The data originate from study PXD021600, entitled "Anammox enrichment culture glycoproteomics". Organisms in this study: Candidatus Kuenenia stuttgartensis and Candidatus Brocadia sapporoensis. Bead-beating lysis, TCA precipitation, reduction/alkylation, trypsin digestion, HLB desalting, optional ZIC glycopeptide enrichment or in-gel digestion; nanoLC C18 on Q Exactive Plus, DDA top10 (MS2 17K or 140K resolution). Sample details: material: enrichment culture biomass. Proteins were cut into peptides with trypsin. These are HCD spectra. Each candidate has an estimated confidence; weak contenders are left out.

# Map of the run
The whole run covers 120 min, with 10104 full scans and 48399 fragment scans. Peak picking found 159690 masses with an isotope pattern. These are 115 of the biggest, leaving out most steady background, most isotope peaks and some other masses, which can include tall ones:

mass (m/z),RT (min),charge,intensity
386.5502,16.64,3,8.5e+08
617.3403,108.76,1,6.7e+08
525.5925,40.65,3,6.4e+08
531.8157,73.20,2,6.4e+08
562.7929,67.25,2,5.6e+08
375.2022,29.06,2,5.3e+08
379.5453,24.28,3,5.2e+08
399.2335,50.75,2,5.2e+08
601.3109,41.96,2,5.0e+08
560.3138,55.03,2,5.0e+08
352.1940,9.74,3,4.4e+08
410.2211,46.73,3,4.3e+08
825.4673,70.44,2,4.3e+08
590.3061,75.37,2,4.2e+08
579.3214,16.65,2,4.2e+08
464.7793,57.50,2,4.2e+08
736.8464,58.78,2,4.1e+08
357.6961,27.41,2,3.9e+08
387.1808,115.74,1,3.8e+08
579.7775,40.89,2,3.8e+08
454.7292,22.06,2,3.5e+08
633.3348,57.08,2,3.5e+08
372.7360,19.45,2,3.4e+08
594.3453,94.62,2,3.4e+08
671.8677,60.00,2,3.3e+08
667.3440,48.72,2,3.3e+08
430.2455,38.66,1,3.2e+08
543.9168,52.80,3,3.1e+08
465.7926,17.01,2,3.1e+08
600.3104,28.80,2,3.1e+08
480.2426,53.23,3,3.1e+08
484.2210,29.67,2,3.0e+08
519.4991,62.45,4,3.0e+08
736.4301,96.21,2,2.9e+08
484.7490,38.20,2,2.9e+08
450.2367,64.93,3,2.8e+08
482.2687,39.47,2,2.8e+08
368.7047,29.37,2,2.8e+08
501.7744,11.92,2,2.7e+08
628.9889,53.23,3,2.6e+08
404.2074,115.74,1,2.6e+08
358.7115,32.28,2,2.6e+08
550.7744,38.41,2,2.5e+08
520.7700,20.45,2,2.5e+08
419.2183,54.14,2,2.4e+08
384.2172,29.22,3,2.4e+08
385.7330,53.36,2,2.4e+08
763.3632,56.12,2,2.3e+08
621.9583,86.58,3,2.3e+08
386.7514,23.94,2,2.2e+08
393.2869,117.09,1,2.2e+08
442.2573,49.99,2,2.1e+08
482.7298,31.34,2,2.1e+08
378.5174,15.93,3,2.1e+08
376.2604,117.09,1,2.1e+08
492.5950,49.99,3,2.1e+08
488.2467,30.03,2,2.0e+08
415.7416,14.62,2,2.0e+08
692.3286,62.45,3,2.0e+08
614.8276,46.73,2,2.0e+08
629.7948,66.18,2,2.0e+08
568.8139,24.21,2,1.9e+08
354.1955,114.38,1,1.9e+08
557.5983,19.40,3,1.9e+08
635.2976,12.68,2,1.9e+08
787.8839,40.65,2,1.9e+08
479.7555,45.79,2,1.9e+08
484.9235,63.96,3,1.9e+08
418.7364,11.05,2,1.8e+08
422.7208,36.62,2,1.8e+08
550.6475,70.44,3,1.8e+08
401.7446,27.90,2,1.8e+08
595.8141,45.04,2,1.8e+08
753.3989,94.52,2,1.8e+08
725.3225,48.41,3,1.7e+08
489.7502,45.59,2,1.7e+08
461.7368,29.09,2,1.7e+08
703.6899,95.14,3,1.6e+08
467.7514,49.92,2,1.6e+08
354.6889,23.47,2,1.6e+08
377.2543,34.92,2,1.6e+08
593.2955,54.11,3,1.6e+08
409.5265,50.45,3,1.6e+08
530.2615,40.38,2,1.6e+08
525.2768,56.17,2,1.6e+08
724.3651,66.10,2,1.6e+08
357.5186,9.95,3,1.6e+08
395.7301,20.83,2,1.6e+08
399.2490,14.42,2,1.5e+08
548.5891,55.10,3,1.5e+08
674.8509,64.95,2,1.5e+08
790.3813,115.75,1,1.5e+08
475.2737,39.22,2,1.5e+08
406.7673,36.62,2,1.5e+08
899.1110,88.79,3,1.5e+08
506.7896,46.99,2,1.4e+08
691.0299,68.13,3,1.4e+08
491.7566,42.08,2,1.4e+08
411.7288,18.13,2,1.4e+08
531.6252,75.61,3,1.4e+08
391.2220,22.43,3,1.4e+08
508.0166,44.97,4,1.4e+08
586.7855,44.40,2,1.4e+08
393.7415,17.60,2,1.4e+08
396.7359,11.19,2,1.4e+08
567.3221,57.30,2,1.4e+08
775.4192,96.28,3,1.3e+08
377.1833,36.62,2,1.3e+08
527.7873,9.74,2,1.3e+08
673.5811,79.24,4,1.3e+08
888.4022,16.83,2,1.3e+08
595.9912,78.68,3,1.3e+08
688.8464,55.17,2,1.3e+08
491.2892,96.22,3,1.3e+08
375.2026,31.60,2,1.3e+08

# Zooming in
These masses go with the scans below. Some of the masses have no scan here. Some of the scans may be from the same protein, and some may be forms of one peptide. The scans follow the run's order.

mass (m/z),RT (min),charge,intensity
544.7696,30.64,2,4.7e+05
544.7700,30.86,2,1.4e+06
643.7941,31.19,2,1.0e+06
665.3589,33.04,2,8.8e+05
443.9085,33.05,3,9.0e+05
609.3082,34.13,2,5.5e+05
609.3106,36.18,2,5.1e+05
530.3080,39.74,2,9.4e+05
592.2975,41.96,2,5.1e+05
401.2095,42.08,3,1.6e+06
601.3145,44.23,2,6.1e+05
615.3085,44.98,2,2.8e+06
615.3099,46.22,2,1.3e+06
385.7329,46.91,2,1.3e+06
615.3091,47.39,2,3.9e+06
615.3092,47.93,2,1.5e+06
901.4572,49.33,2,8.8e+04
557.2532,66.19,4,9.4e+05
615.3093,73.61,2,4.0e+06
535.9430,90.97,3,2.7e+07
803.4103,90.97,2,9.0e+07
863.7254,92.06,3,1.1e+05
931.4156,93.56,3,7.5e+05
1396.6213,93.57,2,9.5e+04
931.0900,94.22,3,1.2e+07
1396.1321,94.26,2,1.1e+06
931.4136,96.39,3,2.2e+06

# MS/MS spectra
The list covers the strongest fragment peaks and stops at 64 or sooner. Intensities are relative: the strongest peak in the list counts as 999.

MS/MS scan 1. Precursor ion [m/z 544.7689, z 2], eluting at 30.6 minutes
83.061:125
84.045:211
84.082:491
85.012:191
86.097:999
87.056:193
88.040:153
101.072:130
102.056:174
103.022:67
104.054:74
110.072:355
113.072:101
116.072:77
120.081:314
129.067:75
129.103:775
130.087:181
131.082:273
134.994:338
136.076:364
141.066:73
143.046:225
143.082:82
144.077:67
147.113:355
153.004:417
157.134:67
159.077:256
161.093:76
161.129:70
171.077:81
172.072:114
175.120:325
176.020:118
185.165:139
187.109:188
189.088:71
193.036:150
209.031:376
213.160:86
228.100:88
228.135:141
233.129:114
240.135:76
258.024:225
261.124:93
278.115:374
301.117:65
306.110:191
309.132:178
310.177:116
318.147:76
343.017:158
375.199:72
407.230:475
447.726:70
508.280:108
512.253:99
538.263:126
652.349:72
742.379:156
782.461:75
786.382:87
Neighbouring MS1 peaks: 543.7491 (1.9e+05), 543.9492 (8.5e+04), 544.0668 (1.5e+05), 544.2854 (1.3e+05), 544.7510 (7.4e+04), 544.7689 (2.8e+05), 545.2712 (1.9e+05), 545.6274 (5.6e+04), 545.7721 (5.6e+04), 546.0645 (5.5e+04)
Best match: ASSTSFTPYK
Assignment confidence: 0.99
Protein: S-layer protein (KSMBR1_1301, A0A2C9CDZ7, Kuenenia stuttgartiensis)
Fragment matches:
147.113 → y1
310.177 → y2
407.230 → y3
508.280 → y4
742.379 → y6
159.077 → b2
129.103 → y1-H2O
130.087 → y1-NH3
141.066 → b2-H2O
228.100 → b3-H2O
131.082 → a2
84.082 → Imm-K-NH3
120.081 → Imm-F
136.076 → Imm-Y

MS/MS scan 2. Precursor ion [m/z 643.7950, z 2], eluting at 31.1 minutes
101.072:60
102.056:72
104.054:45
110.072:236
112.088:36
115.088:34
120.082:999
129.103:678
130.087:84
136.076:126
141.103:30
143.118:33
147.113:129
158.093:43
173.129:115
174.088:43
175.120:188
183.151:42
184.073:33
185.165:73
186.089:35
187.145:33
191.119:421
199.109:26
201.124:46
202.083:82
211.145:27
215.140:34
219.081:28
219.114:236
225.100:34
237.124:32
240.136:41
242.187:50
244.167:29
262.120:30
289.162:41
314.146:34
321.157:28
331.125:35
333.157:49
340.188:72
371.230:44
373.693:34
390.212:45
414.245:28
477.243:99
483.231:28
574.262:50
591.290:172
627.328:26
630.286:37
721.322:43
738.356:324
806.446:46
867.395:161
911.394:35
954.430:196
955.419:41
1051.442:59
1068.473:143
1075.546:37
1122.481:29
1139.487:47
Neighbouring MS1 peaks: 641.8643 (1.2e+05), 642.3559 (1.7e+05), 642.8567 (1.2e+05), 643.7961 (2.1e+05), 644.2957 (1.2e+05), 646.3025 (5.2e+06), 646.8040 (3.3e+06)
Best match: FANSEFNSTNR
Assignment confidence: 0.99
Protein: S-layer protein (KSMBR1_1301, A0A2C9CDZ7, Kuenenia stuttgartiensis)
Fragment matches:
175.120 → y1
289.162 → y2
390.212 → y3
477.243 → y4
591.290 → y5
738.356 → y6
867.395 → y7
954.430 → y8
1068.473 → y9
219.114 → b2
333.157 → b3
158.093 → y1-NH3
574.262 → y5-NH3
721.322 → y6-NH3
1051.442 → y9-NH3
1122.481 → y10-NH3
191.119 → a2
174.088 → internal NS-CO
184.073 → internal NS-H2O
186.089 → internal AN
202.083 → internal NS
262.120 → internal FN
331.125 → internal NSE
102.056 → Imm-E
112.088 → Imm-R-NH3
120.082 → Imm-F

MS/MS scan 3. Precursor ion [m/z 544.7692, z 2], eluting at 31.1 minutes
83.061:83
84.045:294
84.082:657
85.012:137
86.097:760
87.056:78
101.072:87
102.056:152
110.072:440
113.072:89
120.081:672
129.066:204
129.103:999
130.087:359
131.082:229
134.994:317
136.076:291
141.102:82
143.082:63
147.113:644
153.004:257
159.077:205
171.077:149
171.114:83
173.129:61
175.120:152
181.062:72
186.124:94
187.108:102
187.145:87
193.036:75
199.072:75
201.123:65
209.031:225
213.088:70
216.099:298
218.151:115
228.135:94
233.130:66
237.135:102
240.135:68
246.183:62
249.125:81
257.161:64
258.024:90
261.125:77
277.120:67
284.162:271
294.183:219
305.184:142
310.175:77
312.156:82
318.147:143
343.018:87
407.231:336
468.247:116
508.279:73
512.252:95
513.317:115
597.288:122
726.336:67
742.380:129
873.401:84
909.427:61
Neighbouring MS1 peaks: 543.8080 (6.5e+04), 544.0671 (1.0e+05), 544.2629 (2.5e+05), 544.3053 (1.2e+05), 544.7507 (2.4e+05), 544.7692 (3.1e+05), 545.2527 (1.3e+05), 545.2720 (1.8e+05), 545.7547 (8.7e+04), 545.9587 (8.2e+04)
The same precursor as scan 1 and at about the same time. The peaks in common include that scan's b2, y1, y2, y3, y4 and y6.
Best match: ASSTSFTPYK
Assignment confidence: 0.99
Protein: S-layer protein (KSMBR1_1301, A0A2C9CDZ7, Kuenenia stuttgartiensis)
Fragment matches:
147.113 → y1
310.175 → y2
407.231 → y3
508.279 → y4
742.380 → y6
159.077 → b2
129.103 → y1-H2O
130.087 → y1-NH3
131.082 → a2
84.082 → Imm-K-NH3
120.081 → Imm-F
136.076 → Imm-Y

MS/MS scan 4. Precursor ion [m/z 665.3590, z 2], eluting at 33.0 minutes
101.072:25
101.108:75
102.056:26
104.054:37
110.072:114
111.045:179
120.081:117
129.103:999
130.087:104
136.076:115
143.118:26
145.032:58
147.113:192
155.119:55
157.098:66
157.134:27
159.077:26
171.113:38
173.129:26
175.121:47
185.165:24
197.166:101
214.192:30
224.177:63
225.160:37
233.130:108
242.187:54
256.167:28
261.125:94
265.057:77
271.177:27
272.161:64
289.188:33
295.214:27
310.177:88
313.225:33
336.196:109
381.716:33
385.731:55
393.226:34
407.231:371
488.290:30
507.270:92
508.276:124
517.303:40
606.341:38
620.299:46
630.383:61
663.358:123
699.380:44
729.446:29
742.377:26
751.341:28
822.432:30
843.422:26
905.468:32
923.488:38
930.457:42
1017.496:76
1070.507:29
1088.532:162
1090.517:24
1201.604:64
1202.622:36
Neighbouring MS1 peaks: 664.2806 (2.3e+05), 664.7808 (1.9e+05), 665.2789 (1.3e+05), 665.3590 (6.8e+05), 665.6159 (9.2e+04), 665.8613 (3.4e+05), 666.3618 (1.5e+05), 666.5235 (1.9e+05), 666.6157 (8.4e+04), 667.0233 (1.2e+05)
Compared with scan 3, the neutral mass is about 241.18 Da heavier. Recurring here: that scan's y1, y2, y3, y4 and y6.
Best match: KLASSTSFTPYK
Assignment confidence: 0.99
Protein: S-layer protein (KSMBR1_1301, A0A2C9CDZ7, Kuenenia stuttgartiensis)
Fragment matches:
147.113 → y1
310.177 → y2
407.231 → y3
508.276 → y4
742.377 → y6
843.422 → y7
930.457 → y8
1017.496 → y9
1088.532 → y10
1201.604 → y11
242.187 → b2
313.225 → b3
822.432 → b8
923.488 → b9
129.103 → y1-H2O
130.087 → y1-NH3
1070.507 → y10-H2O
224.177 → b2-H2O
225.160 → b2-NH3
295.214 → b3-H2O
905.468 → b9-H2O
101.108 → a1
214.192 → a2
272.161 → internal LAS
120.081 → Imm-F
136.076 → Imm-Y

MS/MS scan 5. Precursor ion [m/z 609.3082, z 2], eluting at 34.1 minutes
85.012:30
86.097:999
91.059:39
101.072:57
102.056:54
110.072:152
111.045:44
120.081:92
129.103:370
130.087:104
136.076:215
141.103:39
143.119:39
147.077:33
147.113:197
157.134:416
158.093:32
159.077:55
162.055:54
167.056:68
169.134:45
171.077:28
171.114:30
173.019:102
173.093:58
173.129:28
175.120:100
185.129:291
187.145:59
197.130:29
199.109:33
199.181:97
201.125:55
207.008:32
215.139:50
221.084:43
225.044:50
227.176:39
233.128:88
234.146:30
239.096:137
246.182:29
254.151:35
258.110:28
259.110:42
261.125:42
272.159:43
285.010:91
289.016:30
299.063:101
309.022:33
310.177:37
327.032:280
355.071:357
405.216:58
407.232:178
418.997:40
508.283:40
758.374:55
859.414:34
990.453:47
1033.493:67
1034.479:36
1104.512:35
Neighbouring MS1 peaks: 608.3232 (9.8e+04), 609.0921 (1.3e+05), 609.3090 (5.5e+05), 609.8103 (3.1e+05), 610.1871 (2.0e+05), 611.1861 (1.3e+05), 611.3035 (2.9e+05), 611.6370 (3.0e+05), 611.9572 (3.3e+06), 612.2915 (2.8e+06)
Best match: not identified

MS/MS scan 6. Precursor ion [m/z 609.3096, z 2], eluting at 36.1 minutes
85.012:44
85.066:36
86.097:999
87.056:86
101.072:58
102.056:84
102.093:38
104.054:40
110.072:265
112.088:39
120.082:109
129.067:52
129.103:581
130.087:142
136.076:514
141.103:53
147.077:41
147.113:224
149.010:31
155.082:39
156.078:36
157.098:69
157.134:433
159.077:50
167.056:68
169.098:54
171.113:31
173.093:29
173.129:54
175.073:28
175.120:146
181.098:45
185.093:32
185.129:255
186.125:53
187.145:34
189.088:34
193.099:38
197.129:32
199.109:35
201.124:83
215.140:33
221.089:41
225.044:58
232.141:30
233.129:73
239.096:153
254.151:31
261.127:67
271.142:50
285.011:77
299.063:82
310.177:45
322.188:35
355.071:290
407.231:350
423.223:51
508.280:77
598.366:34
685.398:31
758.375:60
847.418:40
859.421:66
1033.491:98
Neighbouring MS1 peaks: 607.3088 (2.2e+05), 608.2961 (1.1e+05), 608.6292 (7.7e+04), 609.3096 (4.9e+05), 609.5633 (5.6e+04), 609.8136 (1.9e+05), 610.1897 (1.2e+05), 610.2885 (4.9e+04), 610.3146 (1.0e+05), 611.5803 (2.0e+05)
Best match: no reliable match

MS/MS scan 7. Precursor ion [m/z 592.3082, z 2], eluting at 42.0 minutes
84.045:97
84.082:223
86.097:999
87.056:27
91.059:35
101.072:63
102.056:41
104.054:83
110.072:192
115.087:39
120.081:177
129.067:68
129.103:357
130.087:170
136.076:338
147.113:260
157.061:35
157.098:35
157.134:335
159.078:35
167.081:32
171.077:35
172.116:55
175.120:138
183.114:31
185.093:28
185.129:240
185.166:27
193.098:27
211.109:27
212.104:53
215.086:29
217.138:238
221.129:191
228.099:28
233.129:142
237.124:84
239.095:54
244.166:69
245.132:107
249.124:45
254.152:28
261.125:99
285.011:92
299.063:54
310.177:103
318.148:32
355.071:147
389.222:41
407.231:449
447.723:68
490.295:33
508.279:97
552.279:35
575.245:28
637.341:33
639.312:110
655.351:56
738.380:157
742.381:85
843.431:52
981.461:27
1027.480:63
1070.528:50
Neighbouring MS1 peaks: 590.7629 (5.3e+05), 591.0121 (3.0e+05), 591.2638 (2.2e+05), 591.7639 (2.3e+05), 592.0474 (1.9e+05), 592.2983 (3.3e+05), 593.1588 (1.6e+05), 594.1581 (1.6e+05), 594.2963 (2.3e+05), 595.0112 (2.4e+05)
Relative to scan 3, the neutral mass is about 95.08 Da heavier. The peaks in common include scan 3's y1, y2, y3, y4 and y6. Moved by the same mass: scan 3's b2 to 254.152 (b3 here).
Best match: LAS(-18.01)STSFTPYK
Assignment confidence: 0.55
Runners-up: LASS(-18.01)TSFTPYK, probability 0.35
The peaks do not settle the modification site.
Protein: S-layer protein (KSMBR1_1301, A0A2C9CDZ7, Kuenenia stuttgartiensis)
Fragment matches for the leading candidate:
147.113 → y1
310.177 → y2
407.231 → y3
508.279 → y4
655.351 → y5
742.381 → y6
843.431 → y7
1070.528 → y10
185.129 → b2
254.152 → b3
129.103 → y1-H2O
130.087 → y1-NH3
389.222 → y3-H2O
637.341 → y5-H2O
157.134 → a2
129.067 → internal S(-18.01)S-CO
157.061 → internal S(-18.01)S
221.129 → internal FT-CO
228.099 → internal AS(-18.01)S
233.129 → internal PY-CO
249.124 → internal FT
261.125 → internal PY
84.082 → Imm-K-NH3
86.097 → Imm-L/I
120.081 → Imm-F
136.076 → Imm-Y

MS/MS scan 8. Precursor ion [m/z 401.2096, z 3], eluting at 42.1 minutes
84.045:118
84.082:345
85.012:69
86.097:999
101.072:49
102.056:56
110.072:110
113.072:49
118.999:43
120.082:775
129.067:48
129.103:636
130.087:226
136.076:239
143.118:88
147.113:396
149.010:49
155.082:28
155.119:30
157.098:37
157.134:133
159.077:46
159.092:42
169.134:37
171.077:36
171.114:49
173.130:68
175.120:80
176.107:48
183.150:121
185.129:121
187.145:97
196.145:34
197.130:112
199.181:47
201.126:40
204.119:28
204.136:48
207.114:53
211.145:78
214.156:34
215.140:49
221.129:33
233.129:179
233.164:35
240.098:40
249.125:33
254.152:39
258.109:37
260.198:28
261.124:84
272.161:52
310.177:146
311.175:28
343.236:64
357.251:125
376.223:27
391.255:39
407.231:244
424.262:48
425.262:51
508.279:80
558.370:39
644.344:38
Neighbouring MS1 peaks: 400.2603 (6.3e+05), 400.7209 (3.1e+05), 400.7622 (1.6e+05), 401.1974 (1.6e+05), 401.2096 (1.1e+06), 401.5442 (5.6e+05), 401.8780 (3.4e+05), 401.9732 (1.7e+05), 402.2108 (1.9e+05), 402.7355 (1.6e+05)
Compared with scan 3, this peptide measures about 113.08 Da heavier. Recurring here: that scan's y1, y2, y3 and y4. Shifted by that mass: that scan's b2 to 272.161 (b3 here).
Best match: LASSTSFTPYK
Assignment confidence: 0.99
Protein: S-layer protein (KSMBR1_1301, A0A2C9CDZ7, Kuenenia stuttgartiensis)
Fragment matches:
147.113 → y1
310.177 → y2
407.231 → y3
204.119 → y3 2+
508.279 → y4
185.129 → b2
272.161 → b3
129.103 → y1-H2O
130.087 → y1-NH3
254.152 → b3-H2O
157.134 → a2
159.077 → internal AS
221.129 → internal FT-CO
233.129 → internal PY-CO
249.125 → internal FT
261.124 → internal PY
84.082 → Imm-K-NH3
86.097 → Imm-L/I
120.082 → Imm-F
136.076 → Imm-Y

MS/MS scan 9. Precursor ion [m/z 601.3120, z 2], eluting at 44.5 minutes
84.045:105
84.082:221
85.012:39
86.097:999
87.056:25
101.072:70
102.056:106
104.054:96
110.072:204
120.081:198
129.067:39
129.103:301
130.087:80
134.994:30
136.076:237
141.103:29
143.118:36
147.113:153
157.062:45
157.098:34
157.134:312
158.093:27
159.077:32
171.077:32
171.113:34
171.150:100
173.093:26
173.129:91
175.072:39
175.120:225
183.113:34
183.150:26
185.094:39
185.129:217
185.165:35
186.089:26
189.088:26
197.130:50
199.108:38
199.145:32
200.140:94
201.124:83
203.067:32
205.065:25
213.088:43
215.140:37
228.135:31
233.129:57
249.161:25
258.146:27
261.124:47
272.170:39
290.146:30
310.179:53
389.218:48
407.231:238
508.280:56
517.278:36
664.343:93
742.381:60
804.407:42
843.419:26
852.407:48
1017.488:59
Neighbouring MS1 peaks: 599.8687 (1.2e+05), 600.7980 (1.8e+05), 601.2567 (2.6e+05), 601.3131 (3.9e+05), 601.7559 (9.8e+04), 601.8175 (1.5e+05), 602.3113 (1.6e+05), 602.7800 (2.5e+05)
The same neutral mass as scan 8, in a different charge state, but 2 min later. Shared peaks include scan 8's b2, y1, y2, y3 and y4.
Best match: LASSTSFTPYK
Assignment confidence: 0.99
Protein: S-layer protein (KSMBR1_1301, A0A2C9CDZ7, Kuenenia stuttgartiensis)
Fragment matches:
147.113 → y1
310.179 → y2
407.231 → y3
508.280 → y4
742.381 → y6
1017.488 → y9
185.129 → b2
129.103 → y1-H2O
130.087 → y1-NH3
389.218 → y3-H2O
157.134 → a2
157.062 → internal SS-H2O
159.077 → internal AS
171.077 → internal ST-H2O
171.113 → internal TP-CO
175.072 → internal SS
189.088 → internal ST
199.108 → internal TP
233.129 → internal PY-CO
261.124 → internal PY
84.082 → Imm-K-NH3
86.097 → Imm-L/I
120.081 → Imm-F
136.076 → Imm-Y

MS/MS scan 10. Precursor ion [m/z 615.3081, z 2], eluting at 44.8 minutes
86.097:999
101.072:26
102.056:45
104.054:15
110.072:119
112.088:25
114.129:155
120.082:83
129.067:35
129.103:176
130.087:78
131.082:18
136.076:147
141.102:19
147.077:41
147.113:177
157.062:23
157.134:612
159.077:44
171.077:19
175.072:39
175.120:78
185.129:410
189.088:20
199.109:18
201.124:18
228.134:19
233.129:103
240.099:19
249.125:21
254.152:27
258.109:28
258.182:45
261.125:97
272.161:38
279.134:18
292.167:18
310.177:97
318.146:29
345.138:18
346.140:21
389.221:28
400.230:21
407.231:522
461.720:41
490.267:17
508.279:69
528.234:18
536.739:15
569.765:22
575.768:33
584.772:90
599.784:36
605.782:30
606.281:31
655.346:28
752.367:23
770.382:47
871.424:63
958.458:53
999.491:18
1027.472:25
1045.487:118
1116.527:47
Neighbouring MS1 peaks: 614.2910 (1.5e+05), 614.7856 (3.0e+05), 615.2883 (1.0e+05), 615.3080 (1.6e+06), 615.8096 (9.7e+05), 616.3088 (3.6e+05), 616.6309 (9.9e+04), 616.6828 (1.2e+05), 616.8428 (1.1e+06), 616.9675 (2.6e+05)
Against scan 9, the neutral mass is about 27.99 Da heavier. The peaks in common include scan 9's b2, y1, y2, y3 and y4. Shifted by that mass: that scan's y6 to 770.382, y9 to 1045.487.
Best match: LASSTS(+27.99)FTPYK
Assignment confidence: 0.90
Protein: S-layer protein (KSMBR1_1301, A0A2C9CDZ7, Kuenenia stuttgartiensis)
Fragment matches:
147.113 → y1
310.177 → y2
407.231 → y3
508.279 → y4
655.346 → y5
770.382 → y6
871.424 → y7
958.458 → y8
1045.487 → y9
1116.527 → y10
185.129 → b2
272.161 → b3
129.103 → y1-H2O
130.087 → y1-NH3
292.167 → y2-H2O
389.221 → y3-H2O
490.267 → y4-H2O
752.367 → y6-H2O
1027.472 → y9-H2O
254.152 → b3-H2O
157.134 → a2
131.082 → internal AS-CO
147.077 → internal SS-CO
157.062 → internal SS-H2O
159.077 → internal AS
171.077 → internal ST-H2O
175.072 → internal SS
189.088 → internal ST
199.109 → internal TP
233.129 → internal PY-CO
249.125 → internal FT
261.125 → internal PY
86.097 → Imm-L/I
120.082 → Imm-F
136.076 → Imm-Y

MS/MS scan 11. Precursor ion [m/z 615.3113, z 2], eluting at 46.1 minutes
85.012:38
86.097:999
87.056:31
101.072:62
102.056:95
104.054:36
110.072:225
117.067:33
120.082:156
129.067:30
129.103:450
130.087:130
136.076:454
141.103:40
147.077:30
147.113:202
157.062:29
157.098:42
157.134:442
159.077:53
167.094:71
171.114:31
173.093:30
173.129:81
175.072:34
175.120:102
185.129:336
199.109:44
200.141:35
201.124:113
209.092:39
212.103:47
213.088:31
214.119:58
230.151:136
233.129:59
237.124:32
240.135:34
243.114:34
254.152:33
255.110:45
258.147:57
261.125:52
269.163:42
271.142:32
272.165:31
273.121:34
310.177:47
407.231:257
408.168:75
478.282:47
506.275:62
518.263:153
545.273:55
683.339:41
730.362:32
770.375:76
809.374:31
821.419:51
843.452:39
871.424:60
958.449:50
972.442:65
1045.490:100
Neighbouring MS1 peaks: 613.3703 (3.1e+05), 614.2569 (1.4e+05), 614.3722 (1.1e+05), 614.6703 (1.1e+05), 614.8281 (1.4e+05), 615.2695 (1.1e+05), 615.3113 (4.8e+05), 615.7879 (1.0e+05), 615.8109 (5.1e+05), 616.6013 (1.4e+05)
Same precursor as scan 10. A modification may sit on another residue here, which would move the fragments between the two sites. The peaks in common include that scan's b3, y1, y2, y3, y6, y7, y8 and y9.
Best match: LASSTSFT(+27.99)PYK
Assignment confidence: 0.85
Protein: S-layer protein (KSMBR1_1301, A0A2C9CDZ7, Kuenenia stuttgartiensis)
Fragment matches:
147.113 → y1
310.177 → y2
407.231 → y3
683.339 → y5
770.375 → y6
871.424 → y7
958.449 → y8
1045.490 → y9
185.129 → b2
272.165 → b3
129.103 → y1-H2O
130.087 → y1-NH3
518.263 → y4-H2O
254.152 → b3-H2O
157.134 → a2
147.077 → internal SS-CO
157.062 → internal SS-H2O
159.077 → internal AS
175.072 → internal SS
233.129 → internal PY-CO
261.125 → internal PY
86.097 → Imm-L/I
120.082 → Imm-F
136.076 → Imm-Y

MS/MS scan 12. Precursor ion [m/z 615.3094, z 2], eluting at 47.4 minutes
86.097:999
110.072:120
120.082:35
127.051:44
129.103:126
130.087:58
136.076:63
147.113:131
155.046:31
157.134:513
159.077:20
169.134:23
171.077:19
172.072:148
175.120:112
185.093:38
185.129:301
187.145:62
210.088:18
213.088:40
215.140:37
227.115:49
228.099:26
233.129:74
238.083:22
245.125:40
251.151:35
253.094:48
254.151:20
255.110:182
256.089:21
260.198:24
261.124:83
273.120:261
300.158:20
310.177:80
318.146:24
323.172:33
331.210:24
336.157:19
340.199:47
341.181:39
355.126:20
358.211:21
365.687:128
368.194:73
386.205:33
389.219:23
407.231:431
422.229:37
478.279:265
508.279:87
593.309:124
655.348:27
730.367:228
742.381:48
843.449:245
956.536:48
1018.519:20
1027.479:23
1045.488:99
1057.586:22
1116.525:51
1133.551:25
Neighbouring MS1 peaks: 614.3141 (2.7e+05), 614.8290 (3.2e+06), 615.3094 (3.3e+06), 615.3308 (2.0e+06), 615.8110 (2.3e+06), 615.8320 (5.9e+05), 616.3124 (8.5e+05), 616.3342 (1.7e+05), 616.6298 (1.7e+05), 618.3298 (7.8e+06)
The same precursor as scan 10, but 3 min later. A modification may sit on another residue here, which would move the fragments between the two sites. Shared peaks include that scan's b2, y1, y2, y3, y4, y5, y9 and y10.
Best match: LASST(+27.99)SFTPYK
Assignment confidence: 0.55
Runners-up: LASS(+27.99)TSFTPYK, probability 0.20; LAS(+27.99)STSFTPYK, probability 0.10
The peaks do not settle the modification site.
Protein: S-layer protein (KSMBR1_1301, A0A2C9CDZ7, Kuenenia stuttgartiensis)
Fragment matches for the leading candidate:
147.113 → y1
310.177 → y2
407.231 → y3
508.279 → y4
655.348 → y5
742.381 → y6
1045.488 → y9
1116.525 → y10
185.129 → b2
129.103 → y1-H2O
130.087 → y1-NH3
389.219 → y3-H2O
1027.479 → y9-H2O
254.151 → b3-H2O
341.181 → b4-H2O
157.134 → a2
159.077 → internal AS
233.129 → internal PY-CO
261.124 → internal PY
318.146 → internal SFT-H2O
336.157 → internal SFT
86.097 → Imm-L/I
120.082 → Imm-F
136.076 → Imm-Y

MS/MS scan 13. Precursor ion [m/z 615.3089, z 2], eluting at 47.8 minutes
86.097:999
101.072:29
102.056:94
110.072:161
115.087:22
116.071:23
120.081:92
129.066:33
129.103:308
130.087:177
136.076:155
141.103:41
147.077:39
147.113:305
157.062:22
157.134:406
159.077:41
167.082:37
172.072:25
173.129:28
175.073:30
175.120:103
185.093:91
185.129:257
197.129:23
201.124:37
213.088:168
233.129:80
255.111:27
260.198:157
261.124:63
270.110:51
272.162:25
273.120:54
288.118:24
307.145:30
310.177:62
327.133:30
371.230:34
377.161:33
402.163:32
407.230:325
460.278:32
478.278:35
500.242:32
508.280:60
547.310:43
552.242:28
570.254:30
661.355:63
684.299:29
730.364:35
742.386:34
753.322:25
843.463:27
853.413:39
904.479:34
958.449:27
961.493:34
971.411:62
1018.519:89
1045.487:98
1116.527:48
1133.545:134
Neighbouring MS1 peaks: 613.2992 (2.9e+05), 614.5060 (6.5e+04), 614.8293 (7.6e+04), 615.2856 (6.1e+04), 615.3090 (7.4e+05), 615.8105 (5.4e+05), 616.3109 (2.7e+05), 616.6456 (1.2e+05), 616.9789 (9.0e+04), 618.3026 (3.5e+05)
Same precursor as scan 10, but 3 min later. A modification may sit on another residue here, which would move the fragments between the two sites. Shared peaks include that scan's b3, y1, y2, y3, y4, y8, y9 and y10.
Best match: LASST(+27.99)SFTPYK
Assignment confidence: 0.65
Runners-up: LASS(+27.99)TSFTPYK, probability 0.15; LASSTS(+27.99)FTPYK, probability 0.10
The peaks do not settle the modification site.
Protein: S-layer protein (KSMBR1_1301, A0A2C9CDZ7, Kuenenia stuttgartiensis)
Fragment matches for the leading candidate:
147.113 → y1
310.177 → y2
407.230 → y3
508.280 → y4
742.386 → y6
958.449 → y8
1045.487 → y9
1116.527 → y10
185.129 → b2
272.162 → b3
129.103 → y1-H2O
130.087 → y1-NH3
853.413 → y7-H2O
157.134 → a2
147.077 → internal SS-CO
157.062 → internal SS-H2O
159.077 → internal AS
175.073 → internal SS
233.129 → internal PY-CO
261.124 → internal PY
86.097 → Imm-L/I
120.081 → Imm-F
136.076 → Imm-Y

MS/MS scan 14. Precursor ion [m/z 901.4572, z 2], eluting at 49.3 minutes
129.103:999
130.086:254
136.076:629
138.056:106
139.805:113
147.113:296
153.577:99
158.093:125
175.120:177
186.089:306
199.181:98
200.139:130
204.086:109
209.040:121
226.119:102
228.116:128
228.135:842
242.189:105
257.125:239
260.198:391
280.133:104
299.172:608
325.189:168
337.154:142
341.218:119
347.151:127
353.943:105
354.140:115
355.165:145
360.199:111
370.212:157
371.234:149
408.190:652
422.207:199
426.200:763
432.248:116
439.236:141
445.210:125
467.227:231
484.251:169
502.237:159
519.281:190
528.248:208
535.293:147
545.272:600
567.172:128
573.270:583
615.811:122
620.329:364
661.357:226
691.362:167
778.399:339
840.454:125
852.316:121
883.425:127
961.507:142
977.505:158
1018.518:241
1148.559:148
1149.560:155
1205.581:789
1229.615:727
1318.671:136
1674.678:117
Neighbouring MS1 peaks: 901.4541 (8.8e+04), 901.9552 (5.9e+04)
Best match: LNAANIGGNAQSATSGDLK
Assignment confidence: 0.99
Protein: S-layer protein (KSMBR1_1301, A0A2C9CDZ7, Kuenenia stuttgartiensis)
Fragment matches:
147.113 → y1
260.198 → y2
432.248 → y4
519.281 → y5
620.329 → y6
691.362 → y7
778.399 → y8
977.505 → y10
1148.559 → y12
1205.581 → y13
1318.671 → y14
228.135 → b2
299.172 → b3
370.212 → b4
484.251 → b5
129.103 → y1-H2O
130.086 → y1-NH3
242.189 → y2-H2O
467.227 → b5-NH3
200.139 → a2
257.125 → internal NAA
1149.560 → y12 M+1

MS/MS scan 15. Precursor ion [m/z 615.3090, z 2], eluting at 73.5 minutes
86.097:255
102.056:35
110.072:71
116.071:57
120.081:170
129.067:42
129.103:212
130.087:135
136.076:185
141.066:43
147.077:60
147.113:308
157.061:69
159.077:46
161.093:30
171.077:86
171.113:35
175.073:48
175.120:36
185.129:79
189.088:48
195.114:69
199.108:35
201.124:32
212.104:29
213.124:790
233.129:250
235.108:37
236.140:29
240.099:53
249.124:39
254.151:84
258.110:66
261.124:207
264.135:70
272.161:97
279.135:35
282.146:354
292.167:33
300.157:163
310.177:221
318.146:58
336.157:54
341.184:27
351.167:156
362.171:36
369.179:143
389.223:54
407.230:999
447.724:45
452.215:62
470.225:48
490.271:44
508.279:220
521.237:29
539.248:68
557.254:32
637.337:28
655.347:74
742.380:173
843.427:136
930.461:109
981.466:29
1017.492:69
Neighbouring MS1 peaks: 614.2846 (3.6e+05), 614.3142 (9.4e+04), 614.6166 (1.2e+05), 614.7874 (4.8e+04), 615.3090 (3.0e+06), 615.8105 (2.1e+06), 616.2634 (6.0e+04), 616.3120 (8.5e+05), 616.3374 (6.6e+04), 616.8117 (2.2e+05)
The same precursor as scan 10, but 29 min later. A modification may sit on another residue here, which would move the fragments between the two sites. The peaks in common include that scan's y1, y2, y3, y4 and y5.
Best match: (+27.99)-LASSTSFTPYK
Assignment confidence: 0.90
Protein: S-layer protein (KSMBR1_1301, A0A2C9CDZ7, Kuenenia stuttgartiensis)
Fragment matches:
147.113 → y1
310.177 → y2
407.230 → y3
508.279 → y4
655.347 → y5
742.380 → y6
843.427 → y7
930.461 → y8
1017.492 → y9
213.124 → b2
300.157 → b3
129.103 → y1-H2O
130.087 → y1-NH3
292.167 → y2-H2O
389.223 → y3-H2O
490.271 → y4-H2O
637.337 → y5-H2O
195.114 → b2-H2O
282.146 → b3-H2O
369.179 → b4-H2O
470.225 → b5-H2O
557.254 → b6-H2O
185.129 → a2
272.161 → a3
141.066 → internal AS-H2O
147.077 → internal SS-CO
157.061 → internal SS-H2O
159.077 → internal AS
161.093 → internal ST-CO
171.077 → internal ST-H2O
171.113 → internal TP-CO
175.073 → internal SS
189.088 → internal ST
199.108 → internal TP
233.129 → internal PY-CO
235.108 → internal SF
249.124 → internal FT
261.124 → internal PY
318.146 → internal TSF-H2O
336.157 → internal TSF
362.171 → internal TPY
86.097 → Imm-L/I
120.081 → Imm-F
136.076 → Imm-Y

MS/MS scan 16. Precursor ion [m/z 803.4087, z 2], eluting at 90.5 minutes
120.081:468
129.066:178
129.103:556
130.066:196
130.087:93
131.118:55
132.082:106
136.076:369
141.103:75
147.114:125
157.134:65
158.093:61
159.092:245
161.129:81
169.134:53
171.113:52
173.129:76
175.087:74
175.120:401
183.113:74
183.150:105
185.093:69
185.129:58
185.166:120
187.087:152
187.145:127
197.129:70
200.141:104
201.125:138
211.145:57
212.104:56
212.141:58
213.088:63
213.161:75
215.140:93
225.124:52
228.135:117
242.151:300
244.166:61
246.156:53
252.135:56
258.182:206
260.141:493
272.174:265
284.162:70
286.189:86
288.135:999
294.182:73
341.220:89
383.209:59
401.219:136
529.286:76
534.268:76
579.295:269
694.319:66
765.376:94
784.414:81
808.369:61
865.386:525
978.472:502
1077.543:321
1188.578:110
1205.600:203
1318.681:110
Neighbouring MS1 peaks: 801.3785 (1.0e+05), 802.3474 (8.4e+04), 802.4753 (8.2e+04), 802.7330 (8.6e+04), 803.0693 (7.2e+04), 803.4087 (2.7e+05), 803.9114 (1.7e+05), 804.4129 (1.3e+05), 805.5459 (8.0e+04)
Best match: TWIQVIGNDMTTAR
Assignment confidence: 0.99
Protein: S-layer protein (KSMBR1_1301, A0A2C9CDZ7, Kuenenia stuttgartiensis)
Fragment matches:
175.120 → y1
246.156 → y2
579.295 → y5
694.319 → y6
808.369 → y7
865.386 → y8
978.472 → y9
1077.543 → y10
1205.600 → y11
1318.681 → y12
288.135 → b2
401.219 → b3
529.286 → b4
158.093 → y1-NH3
1188.578 → y11-NH3
383.209 → b3-H2O
260.141 → a2
171.113 → internal IG
185.166 → internal VI-CO
200.141 → internal QV-CO
213.161 → internal VI
228.135 → internal QV
242.151 → internal IQ
341.220 → internal IQV
159.092 → Imm-W

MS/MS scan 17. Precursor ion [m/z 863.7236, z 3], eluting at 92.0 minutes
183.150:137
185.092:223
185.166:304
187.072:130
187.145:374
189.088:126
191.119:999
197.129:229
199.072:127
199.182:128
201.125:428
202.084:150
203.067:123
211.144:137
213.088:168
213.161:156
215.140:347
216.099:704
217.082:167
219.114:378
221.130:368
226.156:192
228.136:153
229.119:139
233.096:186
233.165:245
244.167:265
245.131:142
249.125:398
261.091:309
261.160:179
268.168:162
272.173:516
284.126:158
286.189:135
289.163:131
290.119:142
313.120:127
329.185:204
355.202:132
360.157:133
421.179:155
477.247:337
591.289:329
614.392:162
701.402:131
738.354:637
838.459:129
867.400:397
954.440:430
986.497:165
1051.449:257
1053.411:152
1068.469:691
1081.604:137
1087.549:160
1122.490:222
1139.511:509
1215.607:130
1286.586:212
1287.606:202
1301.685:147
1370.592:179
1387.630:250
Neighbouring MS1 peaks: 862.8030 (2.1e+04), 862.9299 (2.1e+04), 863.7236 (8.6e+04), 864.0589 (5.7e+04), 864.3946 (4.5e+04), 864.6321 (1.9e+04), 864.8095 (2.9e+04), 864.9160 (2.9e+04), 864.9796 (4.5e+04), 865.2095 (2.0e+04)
Against scan 2, the neutral mass is about 1302.57 Da heavier. The peaks in common include scan 2's y2, y4, y5, y6, y7, y8 and y9.
Best match: AFSDSTDYTTITFANSEFNSTNR
Assignment confidence: 0.99
Protein: S-layer protein (KSMBR1_1301, A0A2C9CDZ7, Kuenenia stuttgartiensis)
Fragment matches:
289.163 → y2
477.247 → y4
591.289 → y5
738.354 → y6
867.400 → y7
954.440 → y8
1068.469 → y9
1139.511 → y10
1286.586 → y11
1387.630 → y12
219.114 → b2
421.179 → b4
1051.449 → y9-NH3
1122.490 → y10-NH3
1370.592 → y12-NH3
191.119 → a2

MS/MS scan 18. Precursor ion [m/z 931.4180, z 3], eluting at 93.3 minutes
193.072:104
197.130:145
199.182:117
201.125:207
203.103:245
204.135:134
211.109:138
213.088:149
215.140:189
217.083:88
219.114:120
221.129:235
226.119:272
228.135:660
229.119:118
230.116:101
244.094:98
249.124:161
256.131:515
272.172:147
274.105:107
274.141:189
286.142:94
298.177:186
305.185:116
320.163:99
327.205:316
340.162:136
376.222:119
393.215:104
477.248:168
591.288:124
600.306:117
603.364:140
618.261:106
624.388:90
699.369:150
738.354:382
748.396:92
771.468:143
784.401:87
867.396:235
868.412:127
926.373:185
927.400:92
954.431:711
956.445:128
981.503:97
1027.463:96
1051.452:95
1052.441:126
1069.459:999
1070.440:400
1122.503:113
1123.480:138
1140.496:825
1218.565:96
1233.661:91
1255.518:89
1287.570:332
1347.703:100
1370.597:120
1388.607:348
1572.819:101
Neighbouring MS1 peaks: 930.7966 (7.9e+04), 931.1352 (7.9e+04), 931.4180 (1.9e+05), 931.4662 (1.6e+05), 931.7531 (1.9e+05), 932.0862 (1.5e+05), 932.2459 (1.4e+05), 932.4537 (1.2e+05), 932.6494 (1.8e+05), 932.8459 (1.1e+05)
Compared with scan 17, the neutral mass is about 203.08 Da heavier. The peaks in common include that scan's y4, y5, y6, y7 and y8.
Best match: TTAFSDSTDYTTITFAN(+0.98)SEFNSTNR
Assignment confidence: 0.99
Protein: S-layer protein (KSMBR1_1301, A0A2C9CDZ7, Kuenenia stuttgartiensis)
Fragment matches:
477.248 → y4
591.288 → y5
738.354 → y6
867.396 → y7
954.431 → y8
1069.459 → y9
1140.496 → y10
1287.570 → y11
1388.607 → y12
203.103 → b2
274.141 → b3
926.373 → b9
1051.452 → y9-H2O
1052.441 → y9-NH3
1123.480 → y10-NH3
1370.597 → y12-H2O
256.131 → b3-H2O
197.130 → internal TI-H2O
215.140 → internal TI
217.083 → internal TD
219.114 → internal AF
221.129 → internal TF-CO
249.124 → internal TF
274.105 → internal AN(+0.98)S
320.163 → internal TAF

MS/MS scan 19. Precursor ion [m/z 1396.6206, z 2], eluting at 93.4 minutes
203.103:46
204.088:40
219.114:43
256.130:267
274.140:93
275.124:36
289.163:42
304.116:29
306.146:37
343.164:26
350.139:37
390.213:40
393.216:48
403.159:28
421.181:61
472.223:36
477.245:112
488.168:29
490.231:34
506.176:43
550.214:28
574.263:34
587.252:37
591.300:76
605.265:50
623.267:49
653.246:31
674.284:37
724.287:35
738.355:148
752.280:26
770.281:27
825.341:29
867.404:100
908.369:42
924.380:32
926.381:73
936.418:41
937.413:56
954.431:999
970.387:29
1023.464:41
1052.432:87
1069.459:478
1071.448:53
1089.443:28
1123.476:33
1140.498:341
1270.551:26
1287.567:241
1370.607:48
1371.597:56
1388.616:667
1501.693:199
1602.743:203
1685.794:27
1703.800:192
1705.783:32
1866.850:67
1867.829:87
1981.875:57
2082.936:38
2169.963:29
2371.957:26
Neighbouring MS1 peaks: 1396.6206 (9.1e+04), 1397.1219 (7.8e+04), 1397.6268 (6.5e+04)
Same neutral mass as scan 18, in a different charge state and at about the same time. Recurring here: scan 18's y4, y6, y7, y8, y9, y10, y11 and y12.
Best match: TTAFSDSTDYTTITFAN(+0.98)SEFNSTNR
Assignment confidence: 0.99
Protein: S-layer protein (KSMBR1_1301, A0A2C9CDZ7, Kuenenia stuttgartiensis)
Fragment matches:
289.163 → y2
390.213 → y3
477.245 → y4
738.355 → y6
867.404 → y7
954.431 → y8
1069.459 → y9
1140.498 → y10
1287.567 → y11
1388.616 → y12
1501.693 → y13
1602.743 → y14
1703.800 → y15
1866.850 → y16
1981.875 → y17
2082.936 → y18
2169.963 → y19
203.103 → b2
274.140 → b3
623.267 → b6
926.381 → b9
1089.443 → b10
574.263 → y5-NH3
936.418 → y8-H2O
937.413 → y8-NH3
1052.432 → y9-NH3
1123.476 → y10-NH3
1270.551 → y11-NH3
1370.607 → y12-H2O
1371.597 → y12-NH3
1685.794 → y15-H2O
256.130 → b3-H2O
490.231 → b5-H2O
605.265 → b6-H2O
908.369 → b9-H2O
1705.783 → b16-H2O
219.114 → internal AF
304.116 → internal DST
306.146 → internal AFS
350.139 → internal FSD

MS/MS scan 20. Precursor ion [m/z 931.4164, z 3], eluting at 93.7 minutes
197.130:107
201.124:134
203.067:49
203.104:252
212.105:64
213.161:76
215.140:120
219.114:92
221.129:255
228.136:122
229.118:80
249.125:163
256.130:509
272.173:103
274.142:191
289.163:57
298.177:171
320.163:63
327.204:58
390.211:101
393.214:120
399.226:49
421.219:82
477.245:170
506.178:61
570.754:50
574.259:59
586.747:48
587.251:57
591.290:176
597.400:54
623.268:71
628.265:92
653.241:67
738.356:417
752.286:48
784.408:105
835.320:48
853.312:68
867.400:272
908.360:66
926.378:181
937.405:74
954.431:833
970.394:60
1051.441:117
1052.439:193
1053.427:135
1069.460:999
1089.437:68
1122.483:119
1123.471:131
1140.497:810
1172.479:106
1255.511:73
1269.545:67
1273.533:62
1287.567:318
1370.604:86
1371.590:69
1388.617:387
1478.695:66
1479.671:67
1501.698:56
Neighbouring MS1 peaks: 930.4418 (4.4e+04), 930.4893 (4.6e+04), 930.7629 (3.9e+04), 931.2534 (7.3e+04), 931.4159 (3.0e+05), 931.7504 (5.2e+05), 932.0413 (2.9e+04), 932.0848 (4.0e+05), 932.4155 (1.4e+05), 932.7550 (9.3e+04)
The same neutral mass as scan 19, at another charge and at about the same time. Recurring here: scan 19's y6, y7, y8, y9, y10, y11, y12 and y13.
Best match: TTAFSDSTDYTTITFAN(+0.98)SEFNSTNR
Assignment confidence: 0.99
Protein: S-layer protein (KSMBR1_1301, A0A2C9CDZ7, Kuenenia stuttgartiensis)
Fragment matches:
289.163 → y2
390.211 → y3
477.245 → y4
591.290 → y5
738.356 → y6
867.400 → y7
954.431 → y8
1069.460 → y9
1140.497 → y10
570.754 → y10 2+
1287.567 → y11
1388.617 → y12
1501.698 → y13
203.104 → b2
274.142 → b3
623.268 → b6
926.378 → b9
1089.437 → b10
574.259 → y5-NH3
937.405 → y8-NH3
1051.441 → y9-H2O
1052.439 → y9-NH3
1122.483 → y10-H2O
1123.471 → y10-NH3
1269.545 → y11-H2O
1370.604 → y12-H2O
1371.590 → y12-NH3
256.130 → b3-H2O
908.360 → b9-H2O
1172.479 → b11-H2O
1273.533 → b12-H2O
197.130 → internal TI-H2O
203.067 → internal SD
215.140 → internal TI
219.114 → internal AF
221.129 → internal TF-CO
249.125 → internal TF
320.163 → internal TAF

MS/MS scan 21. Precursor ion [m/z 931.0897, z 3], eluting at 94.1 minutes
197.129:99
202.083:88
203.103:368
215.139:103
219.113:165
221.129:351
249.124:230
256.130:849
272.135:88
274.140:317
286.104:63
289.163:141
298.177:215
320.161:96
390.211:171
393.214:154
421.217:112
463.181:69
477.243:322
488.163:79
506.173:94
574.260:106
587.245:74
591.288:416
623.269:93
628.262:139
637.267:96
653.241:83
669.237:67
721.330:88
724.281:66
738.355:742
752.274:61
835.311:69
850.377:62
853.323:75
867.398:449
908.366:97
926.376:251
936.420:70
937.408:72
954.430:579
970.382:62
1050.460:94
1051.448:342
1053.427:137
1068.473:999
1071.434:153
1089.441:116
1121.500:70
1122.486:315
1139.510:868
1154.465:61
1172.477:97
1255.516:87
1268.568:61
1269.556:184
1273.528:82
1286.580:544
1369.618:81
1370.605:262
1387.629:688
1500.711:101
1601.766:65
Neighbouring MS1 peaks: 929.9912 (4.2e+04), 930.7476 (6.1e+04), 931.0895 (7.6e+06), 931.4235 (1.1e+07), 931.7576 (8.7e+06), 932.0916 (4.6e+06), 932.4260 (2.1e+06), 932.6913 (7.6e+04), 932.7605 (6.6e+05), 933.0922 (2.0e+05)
Compared with scan 19, this peptide measures about 0.98 Da lighter. Recurring here: scan 19's b9, b10, y2, y3, y4, y6, y7 and y8. Moved by the same mass: scan 19's y9 to 1068.473, y10 to 1139.510, y11 to 1286.580, y12 to 1387.629, y13 to 1500.711.
Best match: TTAFSDSTDYTTITFANSEFNSTNR
Assignment confidence: 0.99
Protein: S-layer protein (KSMBR1_1301, A0A2C9CDZ7, Kuenenia stuttgartiensis)
Fragment matches:
289.163 → y2
390.211 → y3
477.243 → y4
591.288 → y5
738.355 → y6
867.398 → y7
954.430 → y8
1068.473 → y9
1139.510 → y10
1286.580 → y11
1387.629 → y12
1500.711 → y13
1601.766 → y14
203.103 → b2
274.140 → b3
623.269 → b6
926.376 → b9
1089.441 → b10
272.135 → y2-NH3
574.260 → y5-NH3
721.330 → y6-NH3
850.377 → y7-NH3
936.420 → y8-H2O
937.408 → y8-NH3
1050.460 → y9-H2O
1051.448 → y9-NH3
1121.500 → y10-H2O
1122.486 → y10-NH3
1268.568 → y11-H2O
1269.556 → y11-NH3
1369.618 → y12-H2O
1370.605 → y12-NH3
256.130 → b3-H2O
908.366 → b9-H2O
1071.434 → b10-H2O
1172.477 → b11-H2O
1273.528 → b12-H2O
197.129 → internal TI-H2O
202.083 → internal NS
215.139 → internal TI
219.113 → internal AF
221.129 → internal TF-CO
249.124 → internal TF
320.161 → internal TAF

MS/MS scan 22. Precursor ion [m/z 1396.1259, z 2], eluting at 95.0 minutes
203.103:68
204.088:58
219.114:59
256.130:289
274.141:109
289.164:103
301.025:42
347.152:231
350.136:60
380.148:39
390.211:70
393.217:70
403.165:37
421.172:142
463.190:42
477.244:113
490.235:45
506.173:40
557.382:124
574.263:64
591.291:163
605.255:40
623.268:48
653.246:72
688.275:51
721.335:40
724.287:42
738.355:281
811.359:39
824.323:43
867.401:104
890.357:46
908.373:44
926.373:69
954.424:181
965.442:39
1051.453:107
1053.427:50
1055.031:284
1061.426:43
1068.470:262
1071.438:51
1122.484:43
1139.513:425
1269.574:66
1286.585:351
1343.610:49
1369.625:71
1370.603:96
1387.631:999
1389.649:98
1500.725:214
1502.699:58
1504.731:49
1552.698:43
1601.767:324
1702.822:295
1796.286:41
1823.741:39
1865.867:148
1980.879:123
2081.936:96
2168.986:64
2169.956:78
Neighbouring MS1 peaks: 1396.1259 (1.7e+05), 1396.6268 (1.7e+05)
The same neutral mass as scan 21, in a different charge state. Recurring here: that scan's y7, y8, y9, y10, y11, y12, y13 and y14.
Best match: TTAFSDSTDYTTITFANSEFNSTNR
Assignment confidence: 0.99
Protein: S-layer protein (KSMBR1_1301, A0A2C9CDZ7, Kuenenia stuttgartiensis)
Fragment matches:
289.164 → y2
390.211 → y3
477.244 → y4
591.291 → y5
738.355 → y6
867.401 → y7
954.424 → y8
1068.470 → y9
1139.513 → y10
1286.585 → y11
1387.631 → y12
1500.725 → y13
1601.767 → y14
1702.822 → y15
1865.867 → y16
1980.879 → y17
2081.936 → y18
2168.986 → y19
203.103 → b2
274.141 → b3
623.268 → b6
811.359 → b8
926.373 → b9
574.263 → y5-NH3
721.335 → y6-NH3
1051.453 → y9-NH3
1122.484 → y10-NH3
1269.574 → y11-NH3
1369.625 → y12-H2O
1370.603 → y12-NH3
256.130 → b3-H2O
490.235 → b5-H2O
605.255 → b6-H2O
908.373 → b9-H2O
1071.438 → b10-H2O
219.114 → internal AF
350.136 → internal FSD
380.148 → internal TDY
421.172 → internal AFSD

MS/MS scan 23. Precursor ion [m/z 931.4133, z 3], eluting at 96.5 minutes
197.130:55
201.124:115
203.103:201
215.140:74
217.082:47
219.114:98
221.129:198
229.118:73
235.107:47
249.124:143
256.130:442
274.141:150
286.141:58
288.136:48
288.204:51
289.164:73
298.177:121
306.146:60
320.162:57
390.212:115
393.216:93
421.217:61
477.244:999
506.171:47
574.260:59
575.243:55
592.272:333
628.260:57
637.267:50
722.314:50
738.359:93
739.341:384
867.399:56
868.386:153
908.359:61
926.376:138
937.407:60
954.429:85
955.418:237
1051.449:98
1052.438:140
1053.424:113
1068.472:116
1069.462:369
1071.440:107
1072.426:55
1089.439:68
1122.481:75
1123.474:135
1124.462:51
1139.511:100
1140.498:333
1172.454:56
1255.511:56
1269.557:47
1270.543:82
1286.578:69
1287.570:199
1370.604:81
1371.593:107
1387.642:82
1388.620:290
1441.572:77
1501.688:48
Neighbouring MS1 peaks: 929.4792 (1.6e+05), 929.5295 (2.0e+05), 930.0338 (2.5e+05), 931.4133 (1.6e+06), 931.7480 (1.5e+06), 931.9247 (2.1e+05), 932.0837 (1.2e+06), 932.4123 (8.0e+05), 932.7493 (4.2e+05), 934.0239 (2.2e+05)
Same neutral mass as scan 19, at another charge, but 3 min later. A modification may sit on another residue here, which would move the fragments between the two sites. Shared peaks include that scan's y2, y3, y4, y9, y10, y11, y12 and y13.
Best match: TTAFSDSTDYTTITFANSEFN(+0.98)STNR
Assignment confidence: 0.99
Protein: S-layer protein (KSMBR1_1301, A0A2C9CDZ7, Kuenenia stuttgartiensis)
Fragment matches:
289.164 → y2
390.212 → y3
477.244 → y4
592.272 → y5
739.341 → y6
868.386 → y7
955.418 → y8
1069.462 → y9
1140.498 → y10
1287.570 → y11
1388.620 → y12
1501.688 → y13
203.103 → b2
274.141 → b3
926.376 → b9
1089.439 → b10
574.260 → y5-H2O
575.243 → y5-NH3
722.314 → y6-NH3
937.407 → y8-H2O
1051.449 → y9-H2O
1052.438 → y9-NH3
1122.481 → y10-H2O
1123.474 → y10-NH3
1269.557 → y11-H2O
1270.543 → y11-NH3
1370.604 → y12-H2O
1371.593 → y12-NH3
256.130 → b3-H2O
1071.440 → b10-H2O
197.130 → internal TI-H2O
215.140 → internal TI
217.082 → internal TD
219.114 → internal AF
221.129 → internal TF-CO
235.107 → internal FS
249.124 → internal TF
288.136 → internal AFS-H2O
306.146 → internal AFS
320.162 → internal TAF

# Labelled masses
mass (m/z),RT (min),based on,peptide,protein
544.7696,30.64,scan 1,ASSTSFTPYK,S-layer protein (A0A2C9CDZ7)
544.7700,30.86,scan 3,ASSTSFTPYK,S-layer protein (A0A2C9CDZ7)
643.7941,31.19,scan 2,FANSEFNSTNR,S-layer protein (A0A2C9CDZ7)
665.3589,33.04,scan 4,KLASSTSFTPYK,S-layer protein (A0A2C9CDZ7)
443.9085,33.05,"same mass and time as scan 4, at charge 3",KLASSTSFTPYK,S-layer protein (A0A2C9CDZ7)
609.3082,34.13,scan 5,not assigned,-
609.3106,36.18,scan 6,not assigned,-
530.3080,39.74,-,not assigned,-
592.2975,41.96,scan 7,LAS(-18.01)STSFTPYK (site uncertain),S-layer protein (A0A2C9CDZ7)
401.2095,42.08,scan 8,LASSTSFTPYK,S-layer protein (A0A2C9CDZ7)
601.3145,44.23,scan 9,LASSTSFTPYK,S-layer protein (A0A2C9CDZ7)
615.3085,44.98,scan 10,LASSTS(+27.99)FTPYK,S-layer protein (A0A2C9CDZ7)
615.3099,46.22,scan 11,LASSTSFT(+27.99)PYK,S-layer protein (A0A2C9CDZ7)
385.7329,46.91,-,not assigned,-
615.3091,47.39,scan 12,LASST(+27.99)SFTPYK (site uncertain),S-layer protein (A0A2C9CDZ7)
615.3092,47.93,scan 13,LASST(+27.99)SFTPYK (site uncertain),S-layer protein (A0A2C9CDZ7)
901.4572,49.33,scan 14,LNAANIGGNAQSATSGDLK,S-layer protein (A0A2C9CDZ7)
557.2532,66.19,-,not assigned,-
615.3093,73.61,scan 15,(+27.99)-LASSTSFTPYK,S-layer protein (A0A2C9CDZ7)
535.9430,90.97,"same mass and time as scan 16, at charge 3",TWIQVIGNDMTTAR,S-layer protein (A0A2C9CDZ7)
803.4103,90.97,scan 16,TWIQVIGNDMTTAR,S-layer protein (A0A2C9CDZ7)
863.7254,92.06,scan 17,AFSDSTDYTTITFANSEFNSTNR,S-layer protein (A0A2C9CDZ7)
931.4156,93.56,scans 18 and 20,TTAFSDSTDYTTITFAN(+0.98)SEFNSTNR,S-layer protein (A0A2C9CDZ7)
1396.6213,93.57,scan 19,TTAFSDSTDYTTITFAN(+0.98)SEFNSTNR,S-layer protein (A0A2C9CDZ7)
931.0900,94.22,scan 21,TTAFSDSTDYTTITFANSEFNSTNR,S-layer protein (A0A2C9CDZ7)
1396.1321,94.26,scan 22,TTAFSDSTDYTTITFANSEFNSTNR,S-layer protein (A0A2C9CDZ7)
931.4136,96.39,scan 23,TTAFSDSTDYTTITFANSEFN(+0.98)STNR,S-layer protein (A0A2C9CDZ7)

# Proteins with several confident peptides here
- Scans 1, 2, 3, 4, 7, 8, 9, 10, 11, 12, 13, 14, 15, 16, 17, 18, 19, 20, 21, 22 and 23: 8 peptides of S-layer protein (KSMBR1_1301, A0A2C9CDZ7, Kuenenia stuttgartiensis). These scans cover residues 145-163, 729-753 and 789-814 of its 1591 residues.